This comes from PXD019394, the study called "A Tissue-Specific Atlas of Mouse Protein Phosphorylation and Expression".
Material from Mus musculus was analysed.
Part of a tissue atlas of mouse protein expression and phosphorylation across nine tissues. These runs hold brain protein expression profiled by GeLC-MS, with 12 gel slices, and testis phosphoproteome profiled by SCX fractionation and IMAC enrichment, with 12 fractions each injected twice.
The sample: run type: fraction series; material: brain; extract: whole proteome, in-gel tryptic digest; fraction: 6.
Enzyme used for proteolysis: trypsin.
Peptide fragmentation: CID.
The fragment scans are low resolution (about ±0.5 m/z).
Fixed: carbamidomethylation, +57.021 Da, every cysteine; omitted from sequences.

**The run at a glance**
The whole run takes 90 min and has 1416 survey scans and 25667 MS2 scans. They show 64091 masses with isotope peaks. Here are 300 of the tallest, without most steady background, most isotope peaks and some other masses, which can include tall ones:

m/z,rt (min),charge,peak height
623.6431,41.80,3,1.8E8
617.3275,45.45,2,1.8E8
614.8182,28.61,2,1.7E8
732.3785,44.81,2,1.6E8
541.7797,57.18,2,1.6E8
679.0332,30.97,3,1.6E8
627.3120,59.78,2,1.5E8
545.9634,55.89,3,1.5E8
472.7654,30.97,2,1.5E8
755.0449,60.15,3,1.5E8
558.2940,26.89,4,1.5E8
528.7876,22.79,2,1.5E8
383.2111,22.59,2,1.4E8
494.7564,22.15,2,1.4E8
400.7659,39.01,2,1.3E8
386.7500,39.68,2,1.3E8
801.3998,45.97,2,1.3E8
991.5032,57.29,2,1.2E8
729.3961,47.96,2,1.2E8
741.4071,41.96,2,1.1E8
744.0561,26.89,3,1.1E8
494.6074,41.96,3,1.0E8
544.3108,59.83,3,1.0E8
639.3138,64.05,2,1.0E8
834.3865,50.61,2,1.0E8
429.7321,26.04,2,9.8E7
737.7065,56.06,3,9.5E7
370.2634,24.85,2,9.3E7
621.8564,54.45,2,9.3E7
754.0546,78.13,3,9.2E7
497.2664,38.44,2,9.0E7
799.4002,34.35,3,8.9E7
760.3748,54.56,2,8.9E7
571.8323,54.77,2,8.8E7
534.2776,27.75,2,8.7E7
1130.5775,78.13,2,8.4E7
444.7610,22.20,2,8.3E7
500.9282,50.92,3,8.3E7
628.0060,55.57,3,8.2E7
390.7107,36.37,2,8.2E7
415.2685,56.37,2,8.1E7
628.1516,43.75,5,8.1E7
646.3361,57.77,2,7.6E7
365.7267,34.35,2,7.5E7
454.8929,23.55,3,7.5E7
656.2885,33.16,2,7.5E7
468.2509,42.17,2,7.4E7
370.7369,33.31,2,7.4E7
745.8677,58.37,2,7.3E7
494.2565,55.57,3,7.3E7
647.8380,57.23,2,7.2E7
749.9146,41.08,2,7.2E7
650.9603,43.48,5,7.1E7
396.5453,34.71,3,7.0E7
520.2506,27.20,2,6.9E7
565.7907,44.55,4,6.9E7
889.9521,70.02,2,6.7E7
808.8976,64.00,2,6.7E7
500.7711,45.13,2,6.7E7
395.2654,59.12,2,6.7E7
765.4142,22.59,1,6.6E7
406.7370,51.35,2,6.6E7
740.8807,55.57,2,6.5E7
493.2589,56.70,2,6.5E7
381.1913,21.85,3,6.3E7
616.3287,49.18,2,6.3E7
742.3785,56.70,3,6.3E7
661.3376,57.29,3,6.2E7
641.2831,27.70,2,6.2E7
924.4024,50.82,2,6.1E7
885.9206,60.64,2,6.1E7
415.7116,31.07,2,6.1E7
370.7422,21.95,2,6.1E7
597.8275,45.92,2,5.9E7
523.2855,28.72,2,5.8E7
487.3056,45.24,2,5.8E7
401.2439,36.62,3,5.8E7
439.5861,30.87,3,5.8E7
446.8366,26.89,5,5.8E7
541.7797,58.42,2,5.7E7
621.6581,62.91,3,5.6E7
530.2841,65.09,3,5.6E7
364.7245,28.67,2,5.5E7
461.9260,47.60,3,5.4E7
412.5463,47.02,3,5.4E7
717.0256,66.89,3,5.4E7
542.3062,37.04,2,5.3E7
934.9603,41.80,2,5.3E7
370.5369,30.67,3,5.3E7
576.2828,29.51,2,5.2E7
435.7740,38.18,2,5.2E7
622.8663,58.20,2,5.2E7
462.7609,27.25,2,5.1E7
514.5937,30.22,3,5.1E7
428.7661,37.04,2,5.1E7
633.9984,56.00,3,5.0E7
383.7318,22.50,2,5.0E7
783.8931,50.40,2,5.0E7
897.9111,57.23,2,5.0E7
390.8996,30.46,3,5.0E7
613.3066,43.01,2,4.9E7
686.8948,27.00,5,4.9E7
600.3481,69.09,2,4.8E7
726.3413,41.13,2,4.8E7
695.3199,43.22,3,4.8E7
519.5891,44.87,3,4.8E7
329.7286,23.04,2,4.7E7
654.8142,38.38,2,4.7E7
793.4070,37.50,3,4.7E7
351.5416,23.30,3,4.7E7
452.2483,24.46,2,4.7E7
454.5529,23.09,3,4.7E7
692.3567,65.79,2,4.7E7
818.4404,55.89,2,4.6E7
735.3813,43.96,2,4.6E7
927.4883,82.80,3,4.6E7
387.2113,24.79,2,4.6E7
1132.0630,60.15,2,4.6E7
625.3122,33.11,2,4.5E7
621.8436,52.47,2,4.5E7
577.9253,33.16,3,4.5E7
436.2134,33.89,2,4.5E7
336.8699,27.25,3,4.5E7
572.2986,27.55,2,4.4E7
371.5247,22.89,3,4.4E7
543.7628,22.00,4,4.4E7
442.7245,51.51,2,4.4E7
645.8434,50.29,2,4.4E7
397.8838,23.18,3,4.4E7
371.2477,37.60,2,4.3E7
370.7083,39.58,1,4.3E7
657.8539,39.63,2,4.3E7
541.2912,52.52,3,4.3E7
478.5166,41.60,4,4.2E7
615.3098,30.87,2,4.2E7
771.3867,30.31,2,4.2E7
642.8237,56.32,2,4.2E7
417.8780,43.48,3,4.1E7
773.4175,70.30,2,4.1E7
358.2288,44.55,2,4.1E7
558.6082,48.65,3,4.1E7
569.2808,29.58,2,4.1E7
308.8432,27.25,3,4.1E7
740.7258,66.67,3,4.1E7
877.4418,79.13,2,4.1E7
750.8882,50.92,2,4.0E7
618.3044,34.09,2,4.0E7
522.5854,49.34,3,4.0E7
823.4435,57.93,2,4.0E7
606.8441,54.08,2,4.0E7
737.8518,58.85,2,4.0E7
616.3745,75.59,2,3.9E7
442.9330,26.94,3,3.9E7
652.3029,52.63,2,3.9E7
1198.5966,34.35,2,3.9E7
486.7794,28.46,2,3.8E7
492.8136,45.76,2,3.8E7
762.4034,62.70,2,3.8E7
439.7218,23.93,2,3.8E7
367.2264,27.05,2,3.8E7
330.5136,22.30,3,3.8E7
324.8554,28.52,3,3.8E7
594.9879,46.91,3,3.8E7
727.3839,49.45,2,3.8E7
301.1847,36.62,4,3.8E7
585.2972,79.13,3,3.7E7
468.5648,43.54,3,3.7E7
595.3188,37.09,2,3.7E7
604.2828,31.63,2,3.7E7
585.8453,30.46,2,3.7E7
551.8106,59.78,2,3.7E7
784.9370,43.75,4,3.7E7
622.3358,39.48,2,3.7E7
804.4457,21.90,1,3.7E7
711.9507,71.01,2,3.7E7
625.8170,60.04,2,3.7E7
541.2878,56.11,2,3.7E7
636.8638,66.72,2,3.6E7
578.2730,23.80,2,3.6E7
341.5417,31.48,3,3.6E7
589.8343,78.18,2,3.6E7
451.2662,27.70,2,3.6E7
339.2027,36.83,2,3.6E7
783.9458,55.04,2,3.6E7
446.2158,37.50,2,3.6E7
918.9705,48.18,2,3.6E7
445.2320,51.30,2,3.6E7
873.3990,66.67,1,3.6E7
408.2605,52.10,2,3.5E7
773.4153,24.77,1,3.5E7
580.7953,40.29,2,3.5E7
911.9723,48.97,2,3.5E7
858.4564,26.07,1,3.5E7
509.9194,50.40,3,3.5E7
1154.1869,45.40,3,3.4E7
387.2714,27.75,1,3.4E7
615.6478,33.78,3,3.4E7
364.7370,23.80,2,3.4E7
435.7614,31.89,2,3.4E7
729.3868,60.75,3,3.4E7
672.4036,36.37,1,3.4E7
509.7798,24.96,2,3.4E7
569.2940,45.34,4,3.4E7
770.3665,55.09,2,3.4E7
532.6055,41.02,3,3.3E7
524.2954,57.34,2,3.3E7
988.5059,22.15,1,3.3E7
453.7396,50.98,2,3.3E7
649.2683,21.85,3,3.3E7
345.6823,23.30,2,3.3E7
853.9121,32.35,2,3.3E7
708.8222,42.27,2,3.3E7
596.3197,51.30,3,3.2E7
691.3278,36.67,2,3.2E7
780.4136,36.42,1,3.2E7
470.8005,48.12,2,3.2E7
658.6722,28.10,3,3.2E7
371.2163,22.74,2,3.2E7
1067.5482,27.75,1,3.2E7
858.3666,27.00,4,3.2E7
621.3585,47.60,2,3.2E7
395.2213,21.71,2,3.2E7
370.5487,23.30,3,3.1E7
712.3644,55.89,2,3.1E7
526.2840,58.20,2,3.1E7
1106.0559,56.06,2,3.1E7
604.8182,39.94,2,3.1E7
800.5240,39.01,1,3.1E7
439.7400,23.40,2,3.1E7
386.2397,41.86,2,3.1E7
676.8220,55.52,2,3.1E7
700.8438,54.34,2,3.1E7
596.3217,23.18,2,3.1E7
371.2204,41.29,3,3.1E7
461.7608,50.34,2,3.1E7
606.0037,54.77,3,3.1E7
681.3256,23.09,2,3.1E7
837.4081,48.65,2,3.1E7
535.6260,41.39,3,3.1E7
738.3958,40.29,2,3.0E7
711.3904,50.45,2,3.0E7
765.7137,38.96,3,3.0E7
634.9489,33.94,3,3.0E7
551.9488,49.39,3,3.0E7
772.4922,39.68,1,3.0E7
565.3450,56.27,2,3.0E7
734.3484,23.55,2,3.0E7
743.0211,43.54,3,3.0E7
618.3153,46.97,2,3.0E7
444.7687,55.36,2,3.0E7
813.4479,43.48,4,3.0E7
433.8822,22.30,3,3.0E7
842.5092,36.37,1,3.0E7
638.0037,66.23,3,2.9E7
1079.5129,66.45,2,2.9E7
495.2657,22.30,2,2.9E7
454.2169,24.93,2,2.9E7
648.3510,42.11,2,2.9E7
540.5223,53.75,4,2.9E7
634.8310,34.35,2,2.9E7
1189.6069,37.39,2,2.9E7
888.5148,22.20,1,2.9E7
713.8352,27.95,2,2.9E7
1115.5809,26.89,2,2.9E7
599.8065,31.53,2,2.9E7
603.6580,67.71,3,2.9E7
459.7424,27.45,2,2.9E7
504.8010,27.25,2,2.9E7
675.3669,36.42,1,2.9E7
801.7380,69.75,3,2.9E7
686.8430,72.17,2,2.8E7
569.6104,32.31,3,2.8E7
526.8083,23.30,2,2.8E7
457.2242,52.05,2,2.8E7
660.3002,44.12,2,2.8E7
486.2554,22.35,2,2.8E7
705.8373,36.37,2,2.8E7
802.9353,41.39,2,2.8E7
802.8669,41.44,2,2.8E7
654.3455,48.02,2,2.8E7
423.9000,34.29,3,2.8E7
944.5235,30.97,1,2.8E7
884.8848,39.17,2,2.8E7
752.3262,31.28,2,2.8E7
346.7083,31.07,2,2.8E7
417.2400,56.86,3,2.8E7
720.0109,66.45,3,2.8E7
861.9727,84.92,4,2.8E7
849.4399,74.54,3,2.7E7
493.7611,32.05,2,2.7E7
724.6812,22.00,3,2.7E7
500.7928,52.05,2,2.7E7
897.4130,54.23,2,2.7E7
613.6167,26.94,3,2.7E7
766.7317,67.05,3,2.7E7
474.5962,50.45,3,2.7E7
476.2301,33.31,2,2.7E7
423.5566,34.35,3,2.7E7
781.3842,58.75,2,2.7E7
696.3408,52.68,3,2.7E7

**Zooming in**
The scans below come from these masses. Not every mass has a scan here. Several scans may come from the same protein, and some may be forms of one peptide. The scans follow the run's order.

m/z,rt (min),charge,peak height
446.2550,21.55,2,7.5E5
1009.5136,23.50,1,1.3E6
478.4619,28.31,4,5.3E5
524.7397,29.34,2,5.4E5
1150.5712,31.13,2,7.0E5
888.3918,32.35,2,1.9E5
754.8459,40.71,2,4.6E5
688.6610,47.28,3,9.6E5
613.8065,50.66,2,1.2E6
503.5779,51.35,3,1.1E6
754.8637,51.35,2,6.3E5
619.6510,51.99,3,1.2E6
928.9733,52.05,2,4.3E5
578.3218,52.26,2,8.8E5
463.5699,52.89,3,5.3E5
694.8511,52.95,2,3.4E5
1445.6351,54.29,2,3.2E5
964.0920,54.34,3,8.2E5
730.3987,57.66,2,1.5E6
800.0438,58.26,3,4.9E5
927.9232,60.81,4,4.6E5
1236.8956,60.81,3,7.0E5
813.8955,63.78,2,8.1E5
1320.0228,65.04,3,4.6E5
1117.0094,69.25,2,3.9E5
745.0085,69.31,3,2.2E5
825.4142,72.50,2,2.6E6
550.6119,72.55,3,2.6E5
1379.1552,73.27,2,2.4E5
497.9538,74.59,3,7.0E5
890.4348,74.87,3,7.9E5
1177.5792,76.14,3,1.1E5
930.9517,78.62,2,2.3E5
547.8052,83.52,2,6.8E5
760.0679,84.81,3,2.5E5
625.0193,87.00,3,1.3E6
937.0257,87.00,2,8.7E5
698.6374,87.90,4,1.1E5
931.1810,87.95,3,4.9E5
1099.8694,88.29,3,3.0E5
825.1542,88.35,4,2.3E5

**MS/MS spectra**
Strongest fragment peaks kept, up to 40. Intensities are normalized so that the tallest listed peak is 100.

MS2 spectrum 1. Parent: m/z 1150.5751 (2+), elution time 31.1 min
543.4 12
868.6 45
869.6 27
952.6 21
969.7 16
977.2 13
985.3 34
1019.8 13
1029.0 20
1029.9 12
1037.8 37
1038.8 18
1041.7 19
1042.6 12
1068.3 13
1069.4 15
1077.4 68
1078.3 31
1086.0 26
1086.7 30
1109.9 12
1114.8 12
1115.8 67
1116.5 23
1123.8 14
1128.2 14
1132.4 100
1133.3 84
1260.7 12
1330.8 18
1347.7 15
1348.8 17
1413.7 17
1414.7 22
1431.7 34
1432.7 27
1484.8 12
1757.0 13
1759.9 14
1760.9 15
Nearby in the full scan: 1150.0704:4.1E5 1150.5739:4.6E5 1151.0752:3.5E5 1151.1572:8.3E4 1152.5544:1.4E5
Putative IDs:
- KPNTVSTSHSGSFTPNNPDLAK via the M+1 peak, 0.99
What each peak is: b21^2+ or y21-H2O^2+ at 1077.4, y8 at 868.6, y20^2+ at 1037.8, b19^2+ at 985.3, b14 at 1431.7, y8 13C at 869.6, b14 13C at 1432.7, b14-NH3 at 1414.7, b9 at 952.6, b20^2+ at 1041.7, b13 at 1330.8, b14-H2O at 1413.7, y9 at 969.7, y13 at 1347.7, y17 13C at 1760.9, y17 at 1759.9, b17 at 1757.0, y12 at 1260.7, y5 at 543.4, y14 at 1484.8

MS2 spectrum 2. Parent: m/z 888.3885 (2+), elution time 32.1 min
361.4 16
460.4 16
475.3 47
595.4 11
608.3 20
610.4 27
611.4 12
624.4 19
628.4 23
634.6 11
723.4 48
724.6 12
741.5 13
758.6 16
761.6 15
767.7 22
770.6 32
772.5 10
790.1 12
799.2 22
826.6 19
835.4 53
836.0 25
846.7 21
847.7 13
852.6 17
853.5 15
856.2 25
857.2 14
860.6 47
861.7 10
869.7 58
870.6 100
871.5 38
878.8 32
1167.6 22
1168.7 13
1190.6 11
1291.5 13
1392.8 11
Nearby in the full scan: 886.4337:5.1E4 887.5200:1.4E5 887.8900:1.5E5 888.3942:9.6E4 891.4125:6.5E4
Putative IDs:
- IQLETSEQHTPQM(ox)GC via the M+1 peak, 0.95
What each peak is: b13^2+ at 770.6, parent-H2O^2+ at 878.8, y13^2+ at 767.7, b14^2+ at 799.2, b10 at 1167.6, y5 at 608.3, y13-H2O^2+ at 758.6, y11 at 1291.5, b10 13C at 1168.7, b12 at 1392.8, y10 at 1190.6

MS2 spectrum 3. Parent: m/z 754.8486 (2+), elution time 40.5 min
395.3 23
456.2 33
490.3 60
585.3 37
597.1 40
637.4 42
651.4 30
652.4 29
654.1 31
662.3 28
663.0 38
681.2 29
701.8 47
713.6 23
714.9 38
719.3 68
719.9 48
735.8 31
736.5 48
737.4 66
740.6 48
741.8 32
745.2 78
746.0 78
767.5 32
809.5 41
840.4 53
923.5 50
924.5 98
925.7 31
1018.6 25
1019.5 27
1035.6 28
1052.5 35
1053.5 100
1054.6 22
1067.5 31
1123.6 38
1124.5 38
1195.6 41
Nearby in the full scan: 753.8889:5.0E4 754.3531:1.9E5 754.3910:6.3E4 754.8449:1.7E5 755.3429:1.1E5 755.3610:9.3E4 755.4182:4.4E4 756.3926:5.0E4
Putative IDs:
- AIEAAEN(deam)GDFSEVR, 0.98
What each peak is: y9 at 1053.5, y8 at 924.5, parent-H2O^2+ at 746.0, y4 at 490.3, y5 at 637.4, y11 at 1195.6, y7 at 809.5, y12^2+ at 663.0, y10 at 1124.5, b6 at 585.3, b5 at 456.2, y8 13C at 925.7, b10 at 1019.5, y9 13C at 1054.6

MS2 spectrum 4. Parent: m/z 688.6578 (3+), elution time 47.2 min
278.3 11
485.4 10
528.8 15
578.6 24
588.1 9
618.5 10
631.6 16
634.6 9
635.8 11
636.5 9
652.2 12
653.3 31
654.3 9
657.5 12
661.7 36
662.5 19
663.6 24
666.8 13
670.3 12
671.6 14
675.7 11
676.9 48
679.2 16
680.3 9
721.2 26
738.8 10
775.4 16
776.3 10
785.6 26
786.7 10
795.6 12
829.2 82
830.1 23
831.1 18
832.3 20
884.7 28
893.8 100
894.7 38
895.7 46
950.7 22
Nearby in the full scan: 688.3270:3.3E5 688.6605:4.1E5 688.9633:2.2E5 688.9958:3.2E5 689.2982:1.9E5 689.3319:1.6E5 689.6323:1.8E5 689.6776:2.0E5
Putative IDs:
- YNESEDGLVSHVDGSVISR via the M+1 peak, 0.35
- YN(deam)ESEDGLVSHVDGSVISR, 0.30
A deamidated peptide is hard to tell from a heavier isotope of the unmodified one.
What each peak is for the leading candidate: y17^2+ at 893.8, y16^2+ at 829.2, y14^2+ or b6-NH3 at 721.2, y15^2+ at 785.6, y11^2+ at 578.6, y13^2+ at 663.6, y18^2+ at 950.7, y8 at 832.3, y10^2+ at 528.8, b15^2+ at 795.6, b2 at 278.3, y9^2+ at 485.4, y6 at 618.5

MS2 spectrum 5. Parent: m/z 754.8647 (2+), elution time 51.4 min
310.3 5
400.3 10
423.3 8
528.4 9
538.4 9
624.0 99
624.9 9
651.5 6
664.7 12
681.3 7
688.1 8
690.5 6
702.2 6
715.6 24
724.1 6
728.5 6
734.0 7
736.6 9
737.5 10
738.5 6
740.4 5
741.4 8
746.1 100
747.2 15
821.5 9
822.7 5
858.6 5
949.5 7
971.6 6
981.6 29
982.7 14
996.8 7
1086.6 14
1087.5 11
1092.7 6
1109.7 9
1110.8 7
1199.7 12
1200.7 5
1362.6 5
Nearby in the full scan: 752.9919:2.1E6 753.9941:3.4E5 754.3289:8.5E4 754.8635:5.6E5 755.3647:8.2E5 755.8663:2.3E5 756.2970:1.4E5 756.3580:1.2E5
Putative IDs:
- FDHQCGLLDIYK, 0.99
What each peak is: parent-H2O^2+ at 746.1, y10^2+ at 624.0, y8 at 981.6, b9 at 1086.6, y8 13C at 982.7, b10 at 1199.7, b9 13C at 1087.5, b3 at 400.3, b4 at 528.4, y7 at 821.5, y4 at 538.4, y9 at 1109.7, y3 at 423.3, y9 13C at 1110.8, y5 at 651.5, y9-NH3 at 1092.7, b8 at 971.6, b7 at 858.6, b11 at 1362.6, b10 13C at 1200.7, y2 at 310.3

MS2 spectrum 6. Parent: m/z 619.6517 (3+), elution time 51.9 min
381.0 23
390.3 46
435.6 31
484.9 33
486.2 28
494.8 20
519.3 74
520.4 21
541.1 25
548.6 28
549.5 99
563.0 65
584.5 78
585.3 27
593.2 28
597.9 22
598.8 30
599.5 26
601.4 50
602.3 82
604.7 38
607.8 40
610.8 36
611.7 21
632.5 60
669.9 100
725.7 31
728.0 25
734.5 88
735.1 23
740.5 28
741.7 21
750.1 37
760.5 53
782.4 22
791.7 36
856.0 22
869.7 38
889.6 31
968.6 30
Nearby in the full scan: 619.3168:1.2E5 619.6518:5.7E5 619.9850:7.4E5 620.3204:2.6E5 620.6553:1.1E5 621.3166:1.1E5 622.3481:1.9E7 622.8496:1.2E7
Putative IDs:
- IYHLNVEVEQIENEK, 0.99
What each peak is: b11^2+ at 669.9, b9^2+ at 549.5, b12^2+ at 734.5, y4 at 519.3, y5 at 632.5, y6 at 760.5, y3 at 390.3, b13^2+ at 791.7, b8^2+ at 484.9, b7^2+ at 435.6, y7 at 889.6, b8 at 968.6, b6 at 740.5, y6^2+ at 381.0, b14^2+ at 856.0, y4 13C at 520.4, y8^2+ at 494.8

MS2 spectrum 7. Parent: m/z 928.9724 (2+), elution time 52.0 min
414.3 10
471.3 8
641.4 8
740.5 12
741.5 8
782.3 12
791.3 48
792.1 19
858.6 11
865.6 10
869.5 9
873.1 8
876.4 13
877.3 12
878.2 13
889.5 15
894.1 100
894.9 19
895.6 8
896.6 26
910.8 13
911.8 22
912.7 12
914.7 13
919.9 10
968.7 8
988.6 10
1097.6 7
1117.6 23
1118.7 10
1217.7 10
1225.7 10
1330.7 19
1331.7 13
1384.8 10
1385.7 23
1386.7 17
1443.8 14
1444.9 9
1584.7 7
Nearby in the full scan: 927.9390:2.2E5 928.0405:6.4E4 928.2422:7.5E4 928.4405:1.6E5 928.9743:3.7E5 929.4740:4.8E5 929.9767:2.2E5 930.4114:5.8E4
The same neutral mass as scan 6, in a different charge state and at about the same time. The peaks in common include scan 6's b6, b8 and y7.
Putative IDs:
- IYHLNVEVEQIENEK, 0.99
What each peak is: y13^2+ at 791.3, y9 at 1117.6, y11 at 1330.7, y7 at 889.5, y12 at 1443.8, y11 13C at 1331.7, b6 at 740.5, y8 at 988.6, y9 13C at 1118.7, parent-H2O^2+ at 919.9, b10 at 1225.7, b3 at 414.3, y12 13C at 1444.9, b7 at 869.5, b8 at 968.7, b5 at 641.4, b9 at 1097.6

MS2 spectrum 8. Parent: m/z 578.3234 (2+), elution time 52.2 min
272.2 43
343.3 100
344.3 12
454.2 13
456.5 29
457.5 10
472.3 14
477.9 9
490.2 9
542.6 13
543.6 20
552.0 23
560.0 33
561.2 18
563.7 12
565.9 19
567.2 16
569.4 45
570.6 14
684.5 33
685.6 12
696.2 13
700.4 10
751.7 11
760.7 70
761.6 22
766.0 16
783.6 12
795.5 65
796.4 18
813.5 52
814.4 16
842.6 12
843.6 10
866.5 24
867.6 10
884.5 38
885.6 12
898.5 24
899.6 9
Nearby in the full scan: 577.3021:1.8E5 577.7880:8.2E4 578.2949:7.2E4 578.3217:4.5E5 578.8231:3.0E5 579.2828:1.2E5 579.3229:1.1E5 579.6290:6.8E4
Putative IDs:
- ASVDVDLLAPR, 0.99
What each peak is: y3 at 343.3, b8-H2O at 795.5, b8 at 813.5, y2 at 272.2, b9 at 884.5, y6 at 684.5, y4 at 456.5, b9-H2O at 866.5, y8 at 898.5, b8-H2O 13C at 796.4, b8 13C at 814.4, b5 at 472.3, b5-H2O at 454.2, y6 13C at 685.6, b9 13C at 885.6, y7 at 783.6, b9-H2O 13C at 867.6, b7 at 700.4, y4 13C at 457.5, y8 13C at 899.6

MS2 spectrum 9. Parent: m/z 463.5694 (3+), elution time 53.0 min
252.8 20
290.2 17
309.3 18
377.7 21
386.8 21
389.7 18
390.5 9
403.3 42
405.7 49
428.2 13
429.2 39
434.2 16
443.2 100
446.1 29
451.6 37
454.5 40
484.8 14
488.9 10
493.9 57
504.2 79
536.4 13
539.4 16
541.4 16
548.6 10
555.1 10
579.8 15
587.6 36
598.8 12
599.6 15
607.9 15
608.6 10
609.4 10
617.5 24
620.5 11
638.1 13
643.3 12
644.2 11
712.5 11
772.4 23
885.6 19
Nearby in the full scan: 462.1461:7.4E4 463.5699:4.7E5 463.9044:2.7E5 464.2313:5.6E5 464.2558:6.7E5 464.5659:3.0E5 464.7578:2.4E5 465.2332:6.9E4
Putative IDs:
- GVHYWELTIDR, 0.99
What each peak is: b7^2+ at 443.2, y4 at 504.2, b8^2+ at 493.9, y3 at 403.3, y5 at 617.5, b6 at 772.4, b6^2+ at 386.8, b6-H2O^2+ at 377.7, y4^2+ at 252.8, b7 at 885.6, y5^2+ at 309.3, y2 at 290.2, b9-H2O^2+ at 541.4, b10^2+ or y9-H2O^2+ at 607.9, b8-H2O^2+ at 484.8, b5 at 643.3, y8^2+ at 548.6

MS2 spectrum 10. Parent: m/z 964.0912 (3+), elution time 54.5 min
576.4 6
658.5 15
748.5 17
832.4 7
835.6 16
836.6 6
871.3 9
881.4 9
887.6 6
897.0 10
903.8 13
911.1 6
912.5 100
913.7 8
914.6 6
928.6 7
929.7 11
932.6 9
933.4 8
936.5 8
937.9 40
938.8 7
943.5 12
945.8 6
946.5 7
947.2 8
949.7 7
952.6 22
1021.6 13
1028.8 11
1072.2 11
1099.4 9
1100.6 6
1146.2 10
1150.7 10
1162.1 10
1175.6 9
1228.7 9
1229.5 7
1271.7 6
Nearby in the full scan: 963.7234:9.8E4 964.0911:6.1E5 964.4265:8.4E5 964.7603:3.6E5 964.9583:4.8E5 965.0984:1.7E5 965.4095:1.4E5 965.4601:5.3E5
Putative IDs:
- DVAGPQSESDLEESGPAAEWSGDGSGSLR, 0.90
What each peak is: y8 at 748.5, y9 or b17^2+ at 835.6, y10 at 1021.6, b20^2+ at 1028.8, b21^2+ at 1072.2, y11 at 1150.7, y23^2+ at 1162.1, b12 at 1228.7, b18^2+ or b9 at 871.3, b11 at 1099.4, b12 13C at 1229.5, y6 at 576.4, y18-H2O^2+ at 887.6

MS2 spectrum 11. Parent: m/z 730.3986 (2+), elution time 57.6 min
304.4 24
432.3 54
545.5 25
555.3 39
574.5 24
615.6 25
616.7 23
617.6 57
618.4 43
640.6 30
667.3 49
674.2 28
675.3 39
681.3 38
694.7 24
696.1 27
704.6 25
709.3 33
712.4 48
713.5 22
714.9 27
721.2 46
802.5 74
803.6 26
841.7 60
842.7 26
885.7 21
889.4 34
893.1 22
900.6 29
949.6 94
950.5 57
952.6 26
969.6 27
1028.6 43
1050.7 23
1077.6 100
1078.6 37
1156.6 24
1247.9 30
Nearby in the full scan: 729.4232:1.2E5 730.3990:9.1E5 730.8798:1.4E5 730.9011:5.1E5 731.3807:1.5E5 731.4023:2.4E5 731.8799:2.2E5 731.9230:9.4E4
Putative IDs:
- VLGLQFQEIQER, 0.99
What each peak is: y8 at 1077.6, y7 at 949.6, y6 at 802.5, y7 13C at 950.5, y3 at 432.3, parent-H2O^2+ at 721.2, b9 at 1028.6, y11^2+ at 681.3, y8 13C at 1078.6, y10 at 1247.9, y6 13C at 803.6, y10-H2O^2+ at 615.6, y4 at 545.5, y2 at 304.4, b10 at 1156.6

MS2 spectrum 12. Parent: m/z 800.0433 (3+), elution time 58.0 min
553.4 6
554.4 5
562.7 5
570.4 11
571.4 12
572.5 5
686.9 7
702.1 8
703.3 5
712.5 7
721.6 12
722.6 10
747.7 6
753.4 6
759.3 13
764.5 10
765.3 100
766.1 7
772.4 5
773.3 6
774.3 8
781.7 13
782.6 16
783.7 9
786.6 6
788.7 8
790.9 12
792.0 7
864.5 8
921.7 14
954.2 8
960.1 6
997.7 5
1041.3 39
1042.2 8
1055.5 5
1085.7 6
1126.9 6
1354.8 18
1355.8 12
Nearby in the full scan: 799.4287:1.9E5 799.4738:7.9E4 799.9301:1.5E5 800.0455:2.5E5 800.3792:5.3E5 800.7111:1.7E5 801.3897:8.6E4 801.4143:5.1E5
Putative IDs:
- IVVADSNN(deam)QCIQVFSNEGQFK, 0.15
- IVVADSN(deam)NQCIQVFSNEGQFK, 0.10
- IVVADSNNQCIQ(deam)VFSNEGQFK, 0.05
- IVVADSNNQ(deam)CIQVFSNEGQFK, 0.05
Positional isomers that this scan does not fully resolve.
What each peak is for the leading candidate: y9 at 1055.5

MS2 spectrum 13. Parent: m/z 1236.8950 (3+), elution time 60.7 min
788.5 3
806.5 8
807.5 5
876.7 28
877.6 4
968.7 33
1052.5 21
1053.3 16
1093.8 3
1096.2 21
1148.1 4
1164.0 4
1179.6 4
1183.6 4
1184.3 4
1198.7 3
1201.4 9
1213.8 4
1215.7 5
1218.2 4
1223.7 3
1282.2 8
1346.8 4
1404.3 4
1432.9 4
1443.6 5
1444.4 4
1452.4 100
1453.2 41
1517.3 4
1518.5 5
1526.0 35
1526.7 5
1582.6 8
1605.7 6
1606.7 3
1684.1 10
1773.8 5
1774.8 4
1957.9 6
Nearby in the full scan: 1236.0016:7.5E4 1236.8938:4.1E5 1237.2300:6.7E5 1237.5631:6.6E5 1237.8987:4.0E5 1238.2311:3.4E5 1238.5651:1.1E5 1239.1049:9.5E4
Putative IDs:
- DSLDDLFPNEDEQSPAPSPGGGDVAAQHGGYEIPAR, 0.90
What each peak is: y29^2+ at 1452.4, y30^2+ at 1526.0, y20^2+ at 968.7, y18^2+ at 876.7, y22^2+ at 1052.5, y23^2+ at 1096.2, b33^2+ at 1684.1, y26^2+ at 1282.2, b7 at 806.5, b18 at 1957.9, b14 at 1605.7, b16 at 1773.8, b7 13C at 807.5, y25-H2O^2+ at 1215.7, b16 13C at 1774.8, b14 13C at 1606.7, y11 at 1198.7

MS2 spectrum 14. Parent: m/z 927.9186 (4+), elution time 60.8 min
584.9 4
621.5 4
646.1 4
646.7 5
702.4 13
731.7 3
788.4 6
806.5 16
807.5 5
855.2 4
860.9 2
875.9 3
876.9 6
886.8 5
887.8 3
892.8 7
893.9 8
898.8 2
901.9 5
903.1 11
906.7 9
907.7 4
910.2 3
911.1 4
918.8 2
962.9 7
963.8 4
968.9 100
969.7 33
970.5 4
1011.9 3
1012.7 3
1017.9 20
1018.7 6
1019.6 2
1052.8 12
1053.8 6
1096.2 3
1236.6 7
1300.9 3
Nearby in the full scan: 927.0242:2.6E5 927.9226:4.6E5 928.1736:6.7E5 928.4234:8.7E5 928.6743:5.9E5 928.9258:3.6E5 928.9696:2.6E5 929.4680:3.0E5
The same neutral mass as scan 13, at another charge and at about the same time. Recurring here: scan 13's b7, y20^2+, y22^2+ and y23^2+.
Putative IDs:
- DSLDDLFPNEDEQSPAPSPGGGDVAAQHGGYEIPAR, 0.90
What each peak is: y20^2+ at 968.9, b7 at 806.5, y22^3+ at 702.4, y22^2+ at 1052.8, b8 at 903.1, b7 13C at 807.5, y23^2+ at 1096.2

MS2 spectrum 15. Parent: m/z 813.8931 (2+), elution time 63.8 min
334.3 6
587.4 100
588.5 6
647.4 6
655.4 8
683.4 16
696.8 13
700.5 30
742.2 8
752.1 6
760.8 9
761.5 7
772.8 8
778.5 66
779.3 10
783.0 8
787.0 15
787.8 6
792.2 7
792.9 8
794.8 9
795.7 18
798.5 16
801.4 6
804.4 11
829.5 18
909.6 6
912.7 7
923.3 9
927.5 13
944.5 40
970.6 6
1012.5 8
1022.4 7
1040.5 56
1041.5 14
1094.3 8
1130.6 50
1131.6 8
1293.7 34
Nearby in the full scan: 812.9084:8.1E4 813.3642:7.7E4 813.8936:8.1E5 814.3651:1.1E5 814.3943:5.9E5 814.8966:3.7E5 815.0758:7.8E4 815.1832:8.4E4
Putative IDs:
- YAVYWDELPSEVR, 0.99
What each peak is: y5 at 587.4, b8 at 1040.5, y9 at 1130.6, y8 at 944.5, y10 at 1293.7, y6 at 700.5, y7 at 829.5, b5 or y6-NH3 at 683.4, b6 at 798.5, b8 13C at 1041.5, b7 or y8-NH3 at 927.5, y11^2+ at 696.8, y9 13C at 1131.6, a8 at 1012.5, a5 at 655.4, b8-H2O at 1022.4, y10^2+ at 647.4, y5 13C at 588.5, b7-H2O at 909.6, b3 at 334.3

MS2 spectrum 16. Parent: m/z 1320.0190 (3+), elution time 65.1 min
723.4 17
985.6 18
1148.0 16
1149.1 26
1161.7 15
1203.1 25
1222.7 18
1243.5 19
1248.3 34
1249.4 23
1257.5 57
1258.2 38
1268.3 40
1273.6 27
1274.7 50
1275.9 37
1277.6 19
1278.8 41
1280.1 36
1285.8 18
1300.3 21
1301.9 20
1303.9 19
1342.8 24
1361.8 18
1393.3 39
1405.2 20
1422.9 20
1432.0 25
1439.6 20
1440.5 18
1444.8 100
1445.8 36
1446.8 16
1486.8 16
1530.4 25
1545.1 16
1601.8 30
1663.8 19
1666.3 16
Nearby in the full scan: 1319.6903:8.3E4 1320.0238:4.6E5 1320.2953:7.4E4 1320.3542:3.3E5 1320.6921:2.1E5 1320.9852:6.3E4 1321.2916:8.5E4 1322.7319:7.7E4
Putative IDs:
- VVETIQAQLLSTHDQPSAQHLSEPPPPAPGLSWGAGLK via the M+1 peak, 0.45
- VVETIQAQLLSTHDQPSAQ(deam)HLSEPPPPAPGLSWGAGLK, 0.05
A deamidated peptide is hard to tell from a heavier isotope of the unmodified one.
What each peak is for the leading candidate: y15 at 1444.8, b23^2+ at 1257.5, y15 13C at 1445.8, b23-H2O^2+ at 1248.3, b21^2+ at 1149.1, y28^2+ at 1432.0, y28-H2O^2+ at 1422.9, b15 or b32^2+ at 1663.8, y10 at 985.6, b7-H2O or y15^2+ at 723.4, y23^2+ at 1148.0, b28^2+ at 1486.8, y30^2+ at 1545.1

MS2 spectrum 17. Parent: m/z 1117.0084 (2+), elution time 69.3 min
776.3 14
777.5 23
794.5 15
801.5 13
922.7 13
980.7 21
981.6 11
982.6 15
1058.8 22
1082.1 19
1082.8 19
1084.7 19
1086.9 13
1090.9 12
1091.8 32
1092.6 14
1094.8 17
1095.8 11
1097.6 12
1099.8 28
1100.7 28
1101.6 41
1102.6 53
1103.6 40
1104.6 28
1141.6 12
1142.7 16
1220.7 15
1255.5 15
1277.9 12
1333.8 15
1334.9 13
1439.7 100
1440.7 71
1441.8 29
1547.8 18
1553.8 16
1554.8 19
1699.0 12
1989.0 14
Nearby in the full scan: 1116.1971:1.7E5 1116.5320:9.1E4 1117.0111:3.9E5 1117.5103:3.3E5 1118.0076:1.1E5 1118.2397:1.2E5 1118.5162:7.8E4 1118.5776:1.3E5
Putative IDs:
- LCFDGSNPSNCSCLTFLIK, 0.90
What each peak is: y12 at 1439.7, y12 13C at 1440.7, b7-NH3 or y13^2+ at 777.5, y17^2+ at 980.7, y13 13C at 1554.8, y13 at 1553.8, y10 at 1255.5, b7 at 794.5, b7-H2O at 776.3, y9 at 1141.6

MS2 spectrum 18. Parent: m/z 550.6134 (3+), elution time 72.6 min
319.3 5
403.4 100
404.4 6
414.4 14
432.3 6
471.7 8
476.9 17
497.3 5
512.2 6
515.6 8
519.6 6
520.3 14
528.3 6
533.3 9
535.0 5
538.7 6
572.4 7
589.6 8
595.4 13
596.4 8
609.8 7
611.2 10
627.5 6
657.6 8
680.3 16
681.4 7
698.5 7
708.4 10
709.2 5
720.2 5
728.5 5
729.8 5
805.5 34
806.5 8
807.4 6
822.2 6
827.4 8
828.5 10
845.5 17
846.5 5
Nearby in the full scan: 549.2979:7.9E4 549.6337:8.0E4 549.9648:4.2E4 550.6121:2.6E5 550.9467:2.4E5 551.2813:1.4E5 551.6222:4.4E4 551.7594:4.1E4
Putative IDs:
- YSNFVSFPLYLN(deam)GK, 0.95
What each peak is: y7^2+ at 403.4, y7 at 805.5, y8^2+ at 476.9, b7 at 845.5, b6-H2O at 680.3, b7-H2O^2+ or y4-H2O at 414.4, y9^2+ at 520.3, y5 at 595.4, b5 at 611.2, y6 at 708.4, b11-H2O^2+ at 657.6, b8^2+ at 471.7, b7-H2O at 827.4, y7 13C at 806.5, b10^2+ at 609.8, b6 at 698.5, b4 at 512.2, y4 at 432.3, y6 13C at 709.2, b7 13C at 846.5, y3 at 319.3

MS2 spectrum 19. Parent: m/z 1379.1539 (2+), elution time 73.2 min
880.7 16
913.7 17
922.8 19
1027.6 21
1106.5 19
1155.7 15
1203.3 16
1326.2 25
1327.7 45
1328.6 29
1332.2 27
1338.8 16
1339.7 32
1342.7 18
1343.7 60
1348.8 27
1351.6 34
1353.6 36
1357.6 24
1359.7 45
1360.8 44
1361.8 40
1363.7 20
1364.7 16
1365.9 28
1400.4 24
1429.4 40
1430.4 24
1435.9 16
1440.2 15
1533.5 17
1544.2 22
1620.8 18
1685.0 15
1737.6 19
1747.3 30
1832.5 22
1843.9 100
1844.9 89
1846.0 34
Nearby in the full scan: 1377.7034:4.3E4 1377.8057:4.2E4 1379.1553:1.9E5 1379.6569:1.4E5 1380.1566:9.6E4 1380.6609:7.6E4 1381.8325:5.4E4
Putative IDs:
- GIEEEEILPGFILCEPSNLCHSGR via the M+1 peak, 0.50
What each peak is: y16 at 1843.9, y16 13C at 1844.9, b12 at 1327.7, y12 at 1429.4, b12 13C at 1328.6, y12 13C at 1430.4, y9 at 1027.6, y16^2+ at 922.8, b8 or y16-H2O^2+ at 913.7, y20-H2O^2+ at 1155.7

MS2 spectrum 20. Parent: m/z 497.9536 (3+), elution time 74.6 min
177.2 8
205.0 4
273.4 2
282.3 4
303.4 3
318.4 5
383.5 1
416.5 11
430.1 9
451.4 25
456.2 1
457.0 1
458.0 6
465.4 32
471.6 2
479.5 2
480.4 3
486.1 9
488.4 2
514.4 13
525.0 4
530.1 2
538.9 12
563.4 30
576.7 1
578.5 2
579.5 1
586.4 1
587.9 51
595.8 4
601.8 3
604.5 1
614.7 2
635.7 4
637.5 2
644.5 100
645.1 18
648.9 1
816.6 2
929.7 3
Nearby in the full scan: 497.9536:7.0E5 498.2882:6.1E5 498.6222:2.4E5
Putative IDs:
- GFLFLHTLFIQR, 0.99
What each peak is: y10^2+ at 644.5, y9^2+ at 587.9, b4 or b8^2+ at 465.4, y4 at 563.4, y8^2+ at 514.4, b9^2+ at 538.9, y3 at 416.5, y10^3+ at 430.1, a2 at 177.2, y7^2+ at 458.0, b3 at 318.4, y10-H2O^2+ at 635.7, y4^2+ at 282.3, b10^2+ at 595.8, b8 at 929.7, y2 at 303.4, b9-H2O^2+ at 530.1, b7 at 816.6

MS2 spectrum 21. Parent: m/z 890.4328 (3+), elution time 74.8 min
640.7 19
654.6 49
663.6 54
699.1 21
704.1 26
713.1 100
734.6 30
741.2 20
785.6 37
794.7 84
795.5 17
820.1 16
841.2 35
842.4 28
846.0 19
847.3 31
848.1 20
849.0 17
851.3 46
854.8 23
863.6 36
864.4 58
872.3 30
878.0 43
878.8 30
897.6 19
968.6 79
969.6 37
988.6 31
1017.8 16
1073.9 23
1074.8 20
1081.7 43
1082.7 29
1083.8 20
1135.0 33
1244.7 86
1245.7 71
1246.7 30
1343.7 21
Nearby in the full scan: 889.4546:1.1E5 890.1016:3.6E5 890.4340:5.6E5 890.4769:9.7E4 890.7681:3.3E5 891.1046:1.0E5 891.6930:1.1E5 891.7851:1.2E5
Putative IDs:
- ERDPFEVDLSHVYLAYTEESLR via the M+1 peak, 0.35
What each peak is: b12^2+ at 713.1, y10 at 1244.7, b13^2+ at 794.7, y8 at 968.6, y10 13C at 1245.7, b11^2+ at 663.6, b11-H2O^2+ at 654.6, b14^2+ at 851.3, y9 at 1081.7, y8 13C at 969.6, b13-H2O^2+ at 785.6, y14^2+ at 841.2, y19^2+ at 1135.0, y21^3+ at 847.3, b8 at 988.6, y6 at 734.6, y9 13C at 1082.7, b12-H2O^2+ at 704.1, y11 at 1343.7, y12^2+ at 741.2, y7 at 897.6

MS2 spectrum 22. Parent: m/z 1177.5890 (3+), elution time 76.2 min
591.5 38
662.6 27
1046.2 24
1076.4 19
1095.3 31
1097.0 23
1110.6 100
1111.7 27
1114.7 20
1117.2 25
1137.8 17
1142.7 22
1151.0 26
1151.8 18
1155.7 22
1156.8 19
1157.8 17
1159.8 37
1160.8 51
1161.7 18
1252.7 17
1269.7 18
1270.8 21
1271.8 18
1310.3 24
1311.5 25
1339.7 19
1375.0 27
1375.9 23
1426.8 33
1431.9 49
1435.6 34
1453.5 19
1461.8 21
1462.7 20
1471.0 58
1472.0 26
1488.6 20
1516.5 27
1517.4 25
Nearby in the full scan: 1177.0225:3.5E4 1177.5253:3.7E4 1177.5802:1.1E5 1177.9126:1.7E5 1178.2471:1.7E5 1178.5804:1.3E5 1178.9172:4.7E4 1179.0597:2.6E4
Putative IDs:
- SDPSLGLLEDQPERPVNSWASDFNTLAPVYGR, 0.90
What each peak is: y30^3+ at 1110.6, b27^2+ at 1471.0, y5 at 591.5, b26^2+ at 1435.6, y6 at 662.6, y27^2+ at 1516.5, y24^2+ at 1375.0, y23^2+ at 1310.3, b20^2+ at 1097.0, b11 at 1155.7, b27-H2O^2+ at 1461.8, b11 13C at 1156.8, y12 at 1339.7, y11 or b12 at 1252.7, y10 at 1137.8

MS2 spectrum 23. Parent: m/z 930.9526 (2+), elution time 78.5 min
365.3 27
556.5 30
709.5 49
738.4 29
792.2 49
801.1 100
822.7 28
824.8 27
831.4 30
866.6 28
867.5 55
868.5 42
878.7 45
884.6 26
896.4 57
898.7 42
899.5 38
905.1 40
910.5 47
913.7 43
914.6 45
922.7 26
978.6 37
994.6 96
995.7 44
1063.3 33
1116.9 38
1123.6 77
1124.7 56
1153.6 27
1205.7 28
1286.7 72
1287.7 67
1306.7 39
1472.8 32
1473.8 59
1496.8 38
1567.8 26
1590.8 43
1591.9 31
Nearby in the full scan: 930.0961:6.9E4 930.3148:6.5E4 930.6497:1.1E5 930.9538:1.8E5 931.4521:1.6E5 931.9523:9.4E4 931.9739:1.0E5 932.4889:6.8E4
Putative IDs:
- FLQWYEGDLCALAFK, 0.99
What each peak is: y13^2+ at 801.1, y9 at 994.6, y10 at 1123.6, y11 at 1286.7, y11 13C at 1287.7, y10 13C at 1124.7, b6 at 867.5, y6 at 709.5, y9 13C at 995.7, b12 at 1496.8, y12 at 1472.8, b5 at 738.4, y7 at 822.7, y3 at 365.3, b13 at 1567.8

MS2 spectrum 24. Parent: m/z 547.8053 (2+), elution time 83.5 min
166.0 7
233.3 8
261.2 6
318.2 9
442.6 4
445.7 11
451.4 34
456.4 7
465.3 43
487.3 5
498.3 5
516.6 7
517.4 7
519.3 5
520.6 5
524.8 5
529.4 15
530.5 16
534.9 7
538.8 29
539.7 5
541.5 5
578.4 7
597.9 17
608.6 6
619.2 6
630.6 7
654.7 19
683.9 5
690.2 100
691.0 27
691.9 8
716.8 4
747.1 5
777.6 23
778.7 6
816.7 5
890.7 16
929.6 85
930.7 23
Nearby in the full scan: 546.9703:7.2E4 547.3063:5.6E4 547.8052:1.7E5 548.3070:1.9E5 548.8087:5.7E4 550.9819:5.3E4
Relative to scan 20, this peptide measures about 397.24 Da lighter. The peaks in common include scan 20's b3 and b8. Moved by the same mass, divided by the ion's charge: that scan's y10^2+ to 445.7 (y7^2+ here).
Putative IDs:
- GFLFLHTLF, 0.99
What each peak is: b8 at 929.6, b4 at 465.3, parent-H2O^2+ at 538.8, b8 13C at 930.7, y6 at 777.6, y7 at 890.7, y7^2+ at 445.7, b3 at 318.2, y4 at 517.4, y5 at 630.6, b5 at 578.4, y6 13C at 778.7, y2-H2O at 261.2, y8^2+ at 519.3

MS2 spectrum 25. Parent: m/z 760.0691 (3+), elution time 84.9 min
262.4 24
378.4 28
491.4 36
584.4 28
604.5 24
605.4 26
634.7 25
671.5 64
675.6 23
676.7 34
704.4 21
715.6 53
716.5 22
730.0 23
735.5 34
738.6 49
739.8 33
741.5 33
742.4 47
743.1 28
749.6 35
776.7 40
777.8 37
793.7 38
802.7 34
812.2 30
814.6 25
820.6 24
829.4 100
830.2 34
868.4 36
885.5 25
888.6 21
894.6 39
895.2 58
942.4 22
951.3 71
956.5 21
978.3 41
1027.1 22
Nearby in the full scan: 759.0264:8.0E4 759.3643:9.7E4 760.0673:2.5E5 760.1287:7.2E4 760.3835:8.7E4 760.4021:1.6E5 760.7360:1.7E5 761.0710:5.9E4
Putative IDs:
- LESLDISNTSITDITALLACK, 0.90
What each peak is: b18^2+ at 951.3, b6 at 671.5, y7 at 776.7, b17^2+ at 894.6, b15-H2O^2+ at 793.7, y4 at 491.4, b15^2+ at 802.7, y3 at 378.4, b14-H2O^2+ at 743.1, y5 at 604.5, y6 at 675.6, b18-H2O^2+ at 942.4, b9-NH3 at 956.5, y13^2+ at 704.4

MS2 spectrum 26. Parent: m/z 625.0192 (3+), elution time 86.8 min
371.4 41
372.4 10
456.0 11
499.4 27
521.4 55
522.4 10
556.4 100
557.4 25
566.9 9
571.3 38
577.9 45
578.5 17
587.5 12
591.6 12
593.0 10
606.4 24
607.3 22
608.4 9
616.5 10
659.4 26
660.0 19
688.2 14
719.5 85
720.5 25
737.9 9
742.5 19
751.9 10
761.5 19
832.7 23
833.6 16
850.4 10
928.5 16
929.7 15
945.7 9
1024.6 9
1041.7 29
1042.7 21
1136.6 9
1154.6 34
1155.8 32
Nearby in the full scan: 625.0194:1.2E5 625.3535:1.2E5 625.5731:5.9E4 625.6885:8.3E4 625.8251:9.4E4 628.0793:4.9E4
Putative IDs:
- TEGDLLLSVLLYGQPVR, 0.99
What each peak is: y5 at 556.4, y6 at 719.5, b10^2+ at 521.4, b11^2+ at 577.9, y3 at 371.4, b11 at 1154.6, b11 13C at 1155.8, b10 at 1041.7, y4 at 499.4, b12^2+ at 659.4, y6 13C at 720.5, y5 13C at 557.4, y7 at 832.7, b10 13C at 1042.7, b7 at 742.5, b9 at 928.5, b13^2+ at 688.2, b9-H2O^2+ at 456.0, b16^2+ at 850.4, y3 13C at 372.4, b14^2+ at 751.9, y8 at 945.7

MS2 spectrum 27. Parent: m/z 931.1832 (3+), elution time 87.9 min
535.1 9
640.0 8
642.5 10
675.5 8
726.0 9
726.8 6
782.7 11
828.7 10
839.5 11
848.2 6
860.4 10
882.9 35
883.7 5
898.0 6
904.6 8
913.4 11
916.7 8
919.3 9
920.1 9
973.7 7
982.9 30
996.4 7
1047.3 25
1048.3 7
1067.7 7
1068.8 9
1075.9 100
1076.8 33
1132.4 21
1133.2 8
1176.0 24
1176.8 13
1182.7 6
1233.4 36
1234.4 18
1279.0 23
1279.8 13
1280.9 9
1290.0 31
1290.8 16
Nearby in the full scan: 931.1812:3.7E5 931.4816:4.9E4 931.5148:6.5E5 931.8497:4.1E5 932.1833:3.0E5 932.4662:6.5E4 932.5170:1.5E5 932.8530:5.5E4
Putative IDs:
- VNLDSLGESISLLTAPLPQTIHMTLK, 0.99
What each peak is: y20^2+ at 1075.9, y23^2+ at 1233.4, y16^2+ at 882.9, y24^2+ at 1290.0, y18^2+ at 982.9, y19^2+ at 1047.3, y22^2+ at 1176.0, y11 at 1279.0, y21^2+ at 1132.4, y11 13C at 1279.8, y14^2+ at 782.7, b6 at 642.5, y24^3+ at 860.4, b8 at 828.7, y9^2+ at 535.1, y9 at 1068.8, y13^2+ at 726.0, y12^2+ at 675.5, y11^2+ at 640.0, y18-H2O^2+ at 973.7

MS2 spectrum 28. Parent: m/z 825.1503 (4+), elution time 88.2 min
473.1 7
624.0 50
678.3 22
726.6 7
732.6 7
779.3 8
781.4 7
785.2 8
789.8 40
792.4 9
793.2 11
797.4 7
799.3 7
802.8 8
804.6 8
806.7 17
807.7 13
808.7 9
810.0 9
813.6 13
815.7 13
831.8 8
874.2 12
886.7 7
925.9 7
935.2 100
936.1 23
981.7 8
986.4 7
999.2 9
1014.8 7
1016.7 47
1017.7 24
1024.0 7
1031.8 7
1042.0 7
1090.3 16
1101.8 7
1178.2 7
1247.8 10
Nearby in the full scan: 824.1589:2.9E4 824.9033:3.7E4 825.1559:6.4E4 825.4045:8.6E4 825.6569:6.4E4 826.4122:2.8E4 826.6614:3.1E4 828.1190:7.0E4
Putative IDs:
- VQLLDYVISSFYPEIQAAHTCDTDN(deam)IQR, 0.35
- VQLLDYVISSFYPEIQAAHTCDTDNIQR via the M+1 peak, 0.20
- VQLLDYVISSFYPEIQ(deam)AAHTCDTDNIQR, 0.15
- VQLLDYVISSFYPEIQAAHTCDTDNIQ(deam)R, 0.15
What each peak is for the leading candidate: y16^2+ at 935.2, y16^3+ at 624.0, y17^2+ at 1016.7, y18^2+ at 1090.3, y14-H2O^2+ or b7-H2O at 813.6, b11-H2O at 1247.8, b9 at 1031.8, b6 at 732.6

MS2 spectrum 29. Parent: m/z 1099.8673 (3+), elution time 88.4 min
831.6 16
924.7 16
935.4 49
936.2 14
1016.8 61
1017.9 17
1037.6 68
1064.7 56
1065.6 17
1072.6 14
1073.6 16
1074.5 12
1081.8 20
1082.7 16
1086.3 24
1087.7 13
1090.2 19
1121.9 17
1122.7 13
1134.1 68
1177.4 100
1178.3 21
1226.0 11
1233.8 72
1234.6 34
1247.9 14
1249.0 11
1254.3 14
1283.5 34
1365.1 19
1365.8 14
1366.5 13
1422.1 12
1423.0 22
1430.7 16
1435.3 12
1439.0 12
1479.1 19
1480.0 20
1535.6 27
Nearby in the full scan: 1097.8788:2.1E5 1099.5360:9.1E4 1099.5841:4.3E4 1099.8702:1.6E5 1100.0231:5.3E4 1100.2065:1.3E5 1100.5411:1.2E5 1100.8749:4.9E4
Putative IDs:
- VQLLDYVISSFYPEIQAAHTCDTDN(deam)IQR, 0.40
- VQLLDYVISSFYPEIQ(deam)AAHTCDTDNIQR, 0.30
- VQLLDYVISSFYPEIQAAHTCDTDNIQ(deam)R, 0.15
Positional isomers that this scan does not fully resolve.
What each peak is for the leading candidate: y20^2+ at 1177.4, y21^2+ at 1233.8, y19^2+ at 1134.1, y17^2+ at 1016.8, y16^2+ at 935.4, y22^2+ at 1283.5, y24^2+ at 1423.0, y25^2+ at 1479.1, y23^2+ at 1365.1, b7 at 831.6

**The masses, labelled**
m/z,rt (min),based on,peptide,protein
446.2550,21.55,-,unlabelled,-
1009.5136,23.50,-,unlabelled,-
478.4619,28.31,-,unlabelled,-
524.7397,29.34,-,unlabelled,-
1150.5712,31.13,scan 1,KPNTVSTSHSGSFTPNNPDLAK via the M+1 peak,Rap1gap
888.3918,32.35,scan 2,IQLETSEQHTPQM(ox)GC via the M+1 peak,Rap1gap
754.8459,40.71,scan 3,AIEAAEN(deam)GDFSEVR,Selenoo
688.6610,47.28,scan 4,YNESEDGLVSHVDGSVISR via the M+1 peak (only a guess),"Nectin3, if the peptide is right"
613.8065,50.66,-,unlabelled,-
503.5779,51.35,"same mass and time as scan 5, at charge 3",FDHQCGLLDIYK,Gucy1a2
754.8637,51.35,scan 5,FDHQCGLLDIYK,Gucy1a2
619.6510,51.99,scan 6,IYHLNVEVEQIENEK,Gucy1a2
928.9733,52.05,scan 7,IYHLNVEVEQIENEK,Gucy1a2
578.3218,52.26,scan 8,ASVDVDLLAPR,Plppr3
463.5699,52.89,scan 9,GVHYWELTIDR,Trim9
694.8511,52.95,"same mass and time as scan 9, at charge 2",GVHYWELTIDR,Trim9
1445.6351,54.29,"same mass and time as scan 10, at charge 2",DVAGPQSESDLEESGPAAEWSGDGSGSLR,Klc2
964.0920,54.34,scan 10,DVAGPQSESDLEESGPAAEWSGDGSGSLR,Klc2
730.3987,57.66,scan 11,VLGLQFQEIQER,Gucy1a2
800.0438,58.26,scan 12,IVVADSNN(deam)QCIQVFSNEGQFK (only a guess),"Trim3, if the peptide is right"
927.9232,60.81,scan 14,DSLDDLFPNEDEQSPAPSPGGGDVAAQHGGYEIPAR,Klc2
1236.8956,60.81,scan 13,DSLDDLFPNEDEQSPAPSPGGGDVAAQHGGYEIPAR,Klc2
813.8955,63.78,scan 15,YAVYWDELPSEVR,Ddhd2
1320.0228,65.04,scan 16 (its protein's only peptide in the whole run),VVETIQAQLLSTHDQPSAQHLSEPPPPAPGLSWGAGLK via the M+1 peak (only a guess),"Brsk2 (or a close relative), if the peptide is right (rests on one peptide)"
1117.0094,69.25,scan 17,LCFDGSNPSNCSCLTFLIK,Gucy1a2
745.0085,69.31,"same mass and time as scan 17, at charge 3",LCFDGSNPSNCSCLTFLIK,Gucy1a2
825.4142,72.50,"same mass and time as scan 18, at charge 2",YSNFVSFPLYLN(deam)GK,Trap1
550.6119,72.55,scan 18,YSNFVSFPLYLN(deam)GK,Trap1
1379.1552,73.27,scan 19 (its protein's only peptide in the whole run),GIEEEEILPGFILCEPSNLCHSGR via the M+1 peak (uncertain),"Gspt2, if the peptide is right (rests on one peptide)"
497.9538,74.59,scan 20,GFLFLHTLFIQR,Rhot1
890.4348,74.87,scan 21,ERDPFEVDLSHVYLAYTEESLR via the M+1 peak (only a guess),"Kif3a, if the peptide is right"
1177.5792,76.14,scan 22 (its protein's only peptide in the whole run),SDPSLGLLEDQPERPVNSWASDFNTLAPVYGR,Ap4b1 (rests on one peptide)
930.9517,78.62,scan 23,FLQWYEGDLCALAFK,Gfm2
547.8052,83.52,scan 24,GFLFLHTLF,Rhot1
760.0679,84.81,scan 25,LESLDISNTSITDITALLACK,Zyg11b
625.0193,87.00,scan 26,TEGDLLLSVLLYGQPVR,Trim3
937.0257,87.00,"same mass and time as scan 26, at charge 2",TEGDLLLSVLLYGQPVR,Trim3
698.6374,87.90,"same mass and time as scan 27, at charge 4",VNLDSLGESISLLTAPLPQTIHMTLK,Gucy1a2
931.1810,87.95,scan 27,VNLDSLGESISLLTAPLPQTIHMTLK,Gucy1a2
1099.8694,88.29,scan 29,VQLLDYVISSFYPEIQAAHTCDTDN(deam)IQR (only a guess),"Selenoo, if the peptide is right"
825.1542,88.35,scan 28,VQLLDYVISSFYPEIQAAHTCDTDN(deam)IQR (modification uncertain),Selenoo

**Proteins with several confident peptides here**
- Scans 1 and 2: 2 peptides of Rap1 GTPase-activating protein 1 (Rap1gap, A2ALS5). These scans cover residues 451-472 and 649-663 of its 663 residues.
- Scans 3 and 28: 2 peptides of Protein adenylyltransferase SelO, mitochondrial (Selenoo, Q9DBC0). These scans cover residues 282-309 and 605-618 of its 667 residues. Scan 29 may belong here too.
- Scans 5, 6, 7, 11, 17 and 27: 5 peptides of Guanylate cyclase soluble subunit alpha-2 (Gucy1a2, F8VQK3). These scans cover residues 83-108, 159-170, 259-292 and 551-562 of its 730 residues.
- Scans 10, 13 and 14: 2 peptides of Kinesin light chain 2 (Klc2, O88448). These scans cover residues 161-196 and 507-535 of its 599 residues.
- Scans 20 and 24: 2 peptides of Mitochondrial Rho GTPase 1 (Rhot1, Q8BG51). These scans cover residues 263-274 of its 631 residues.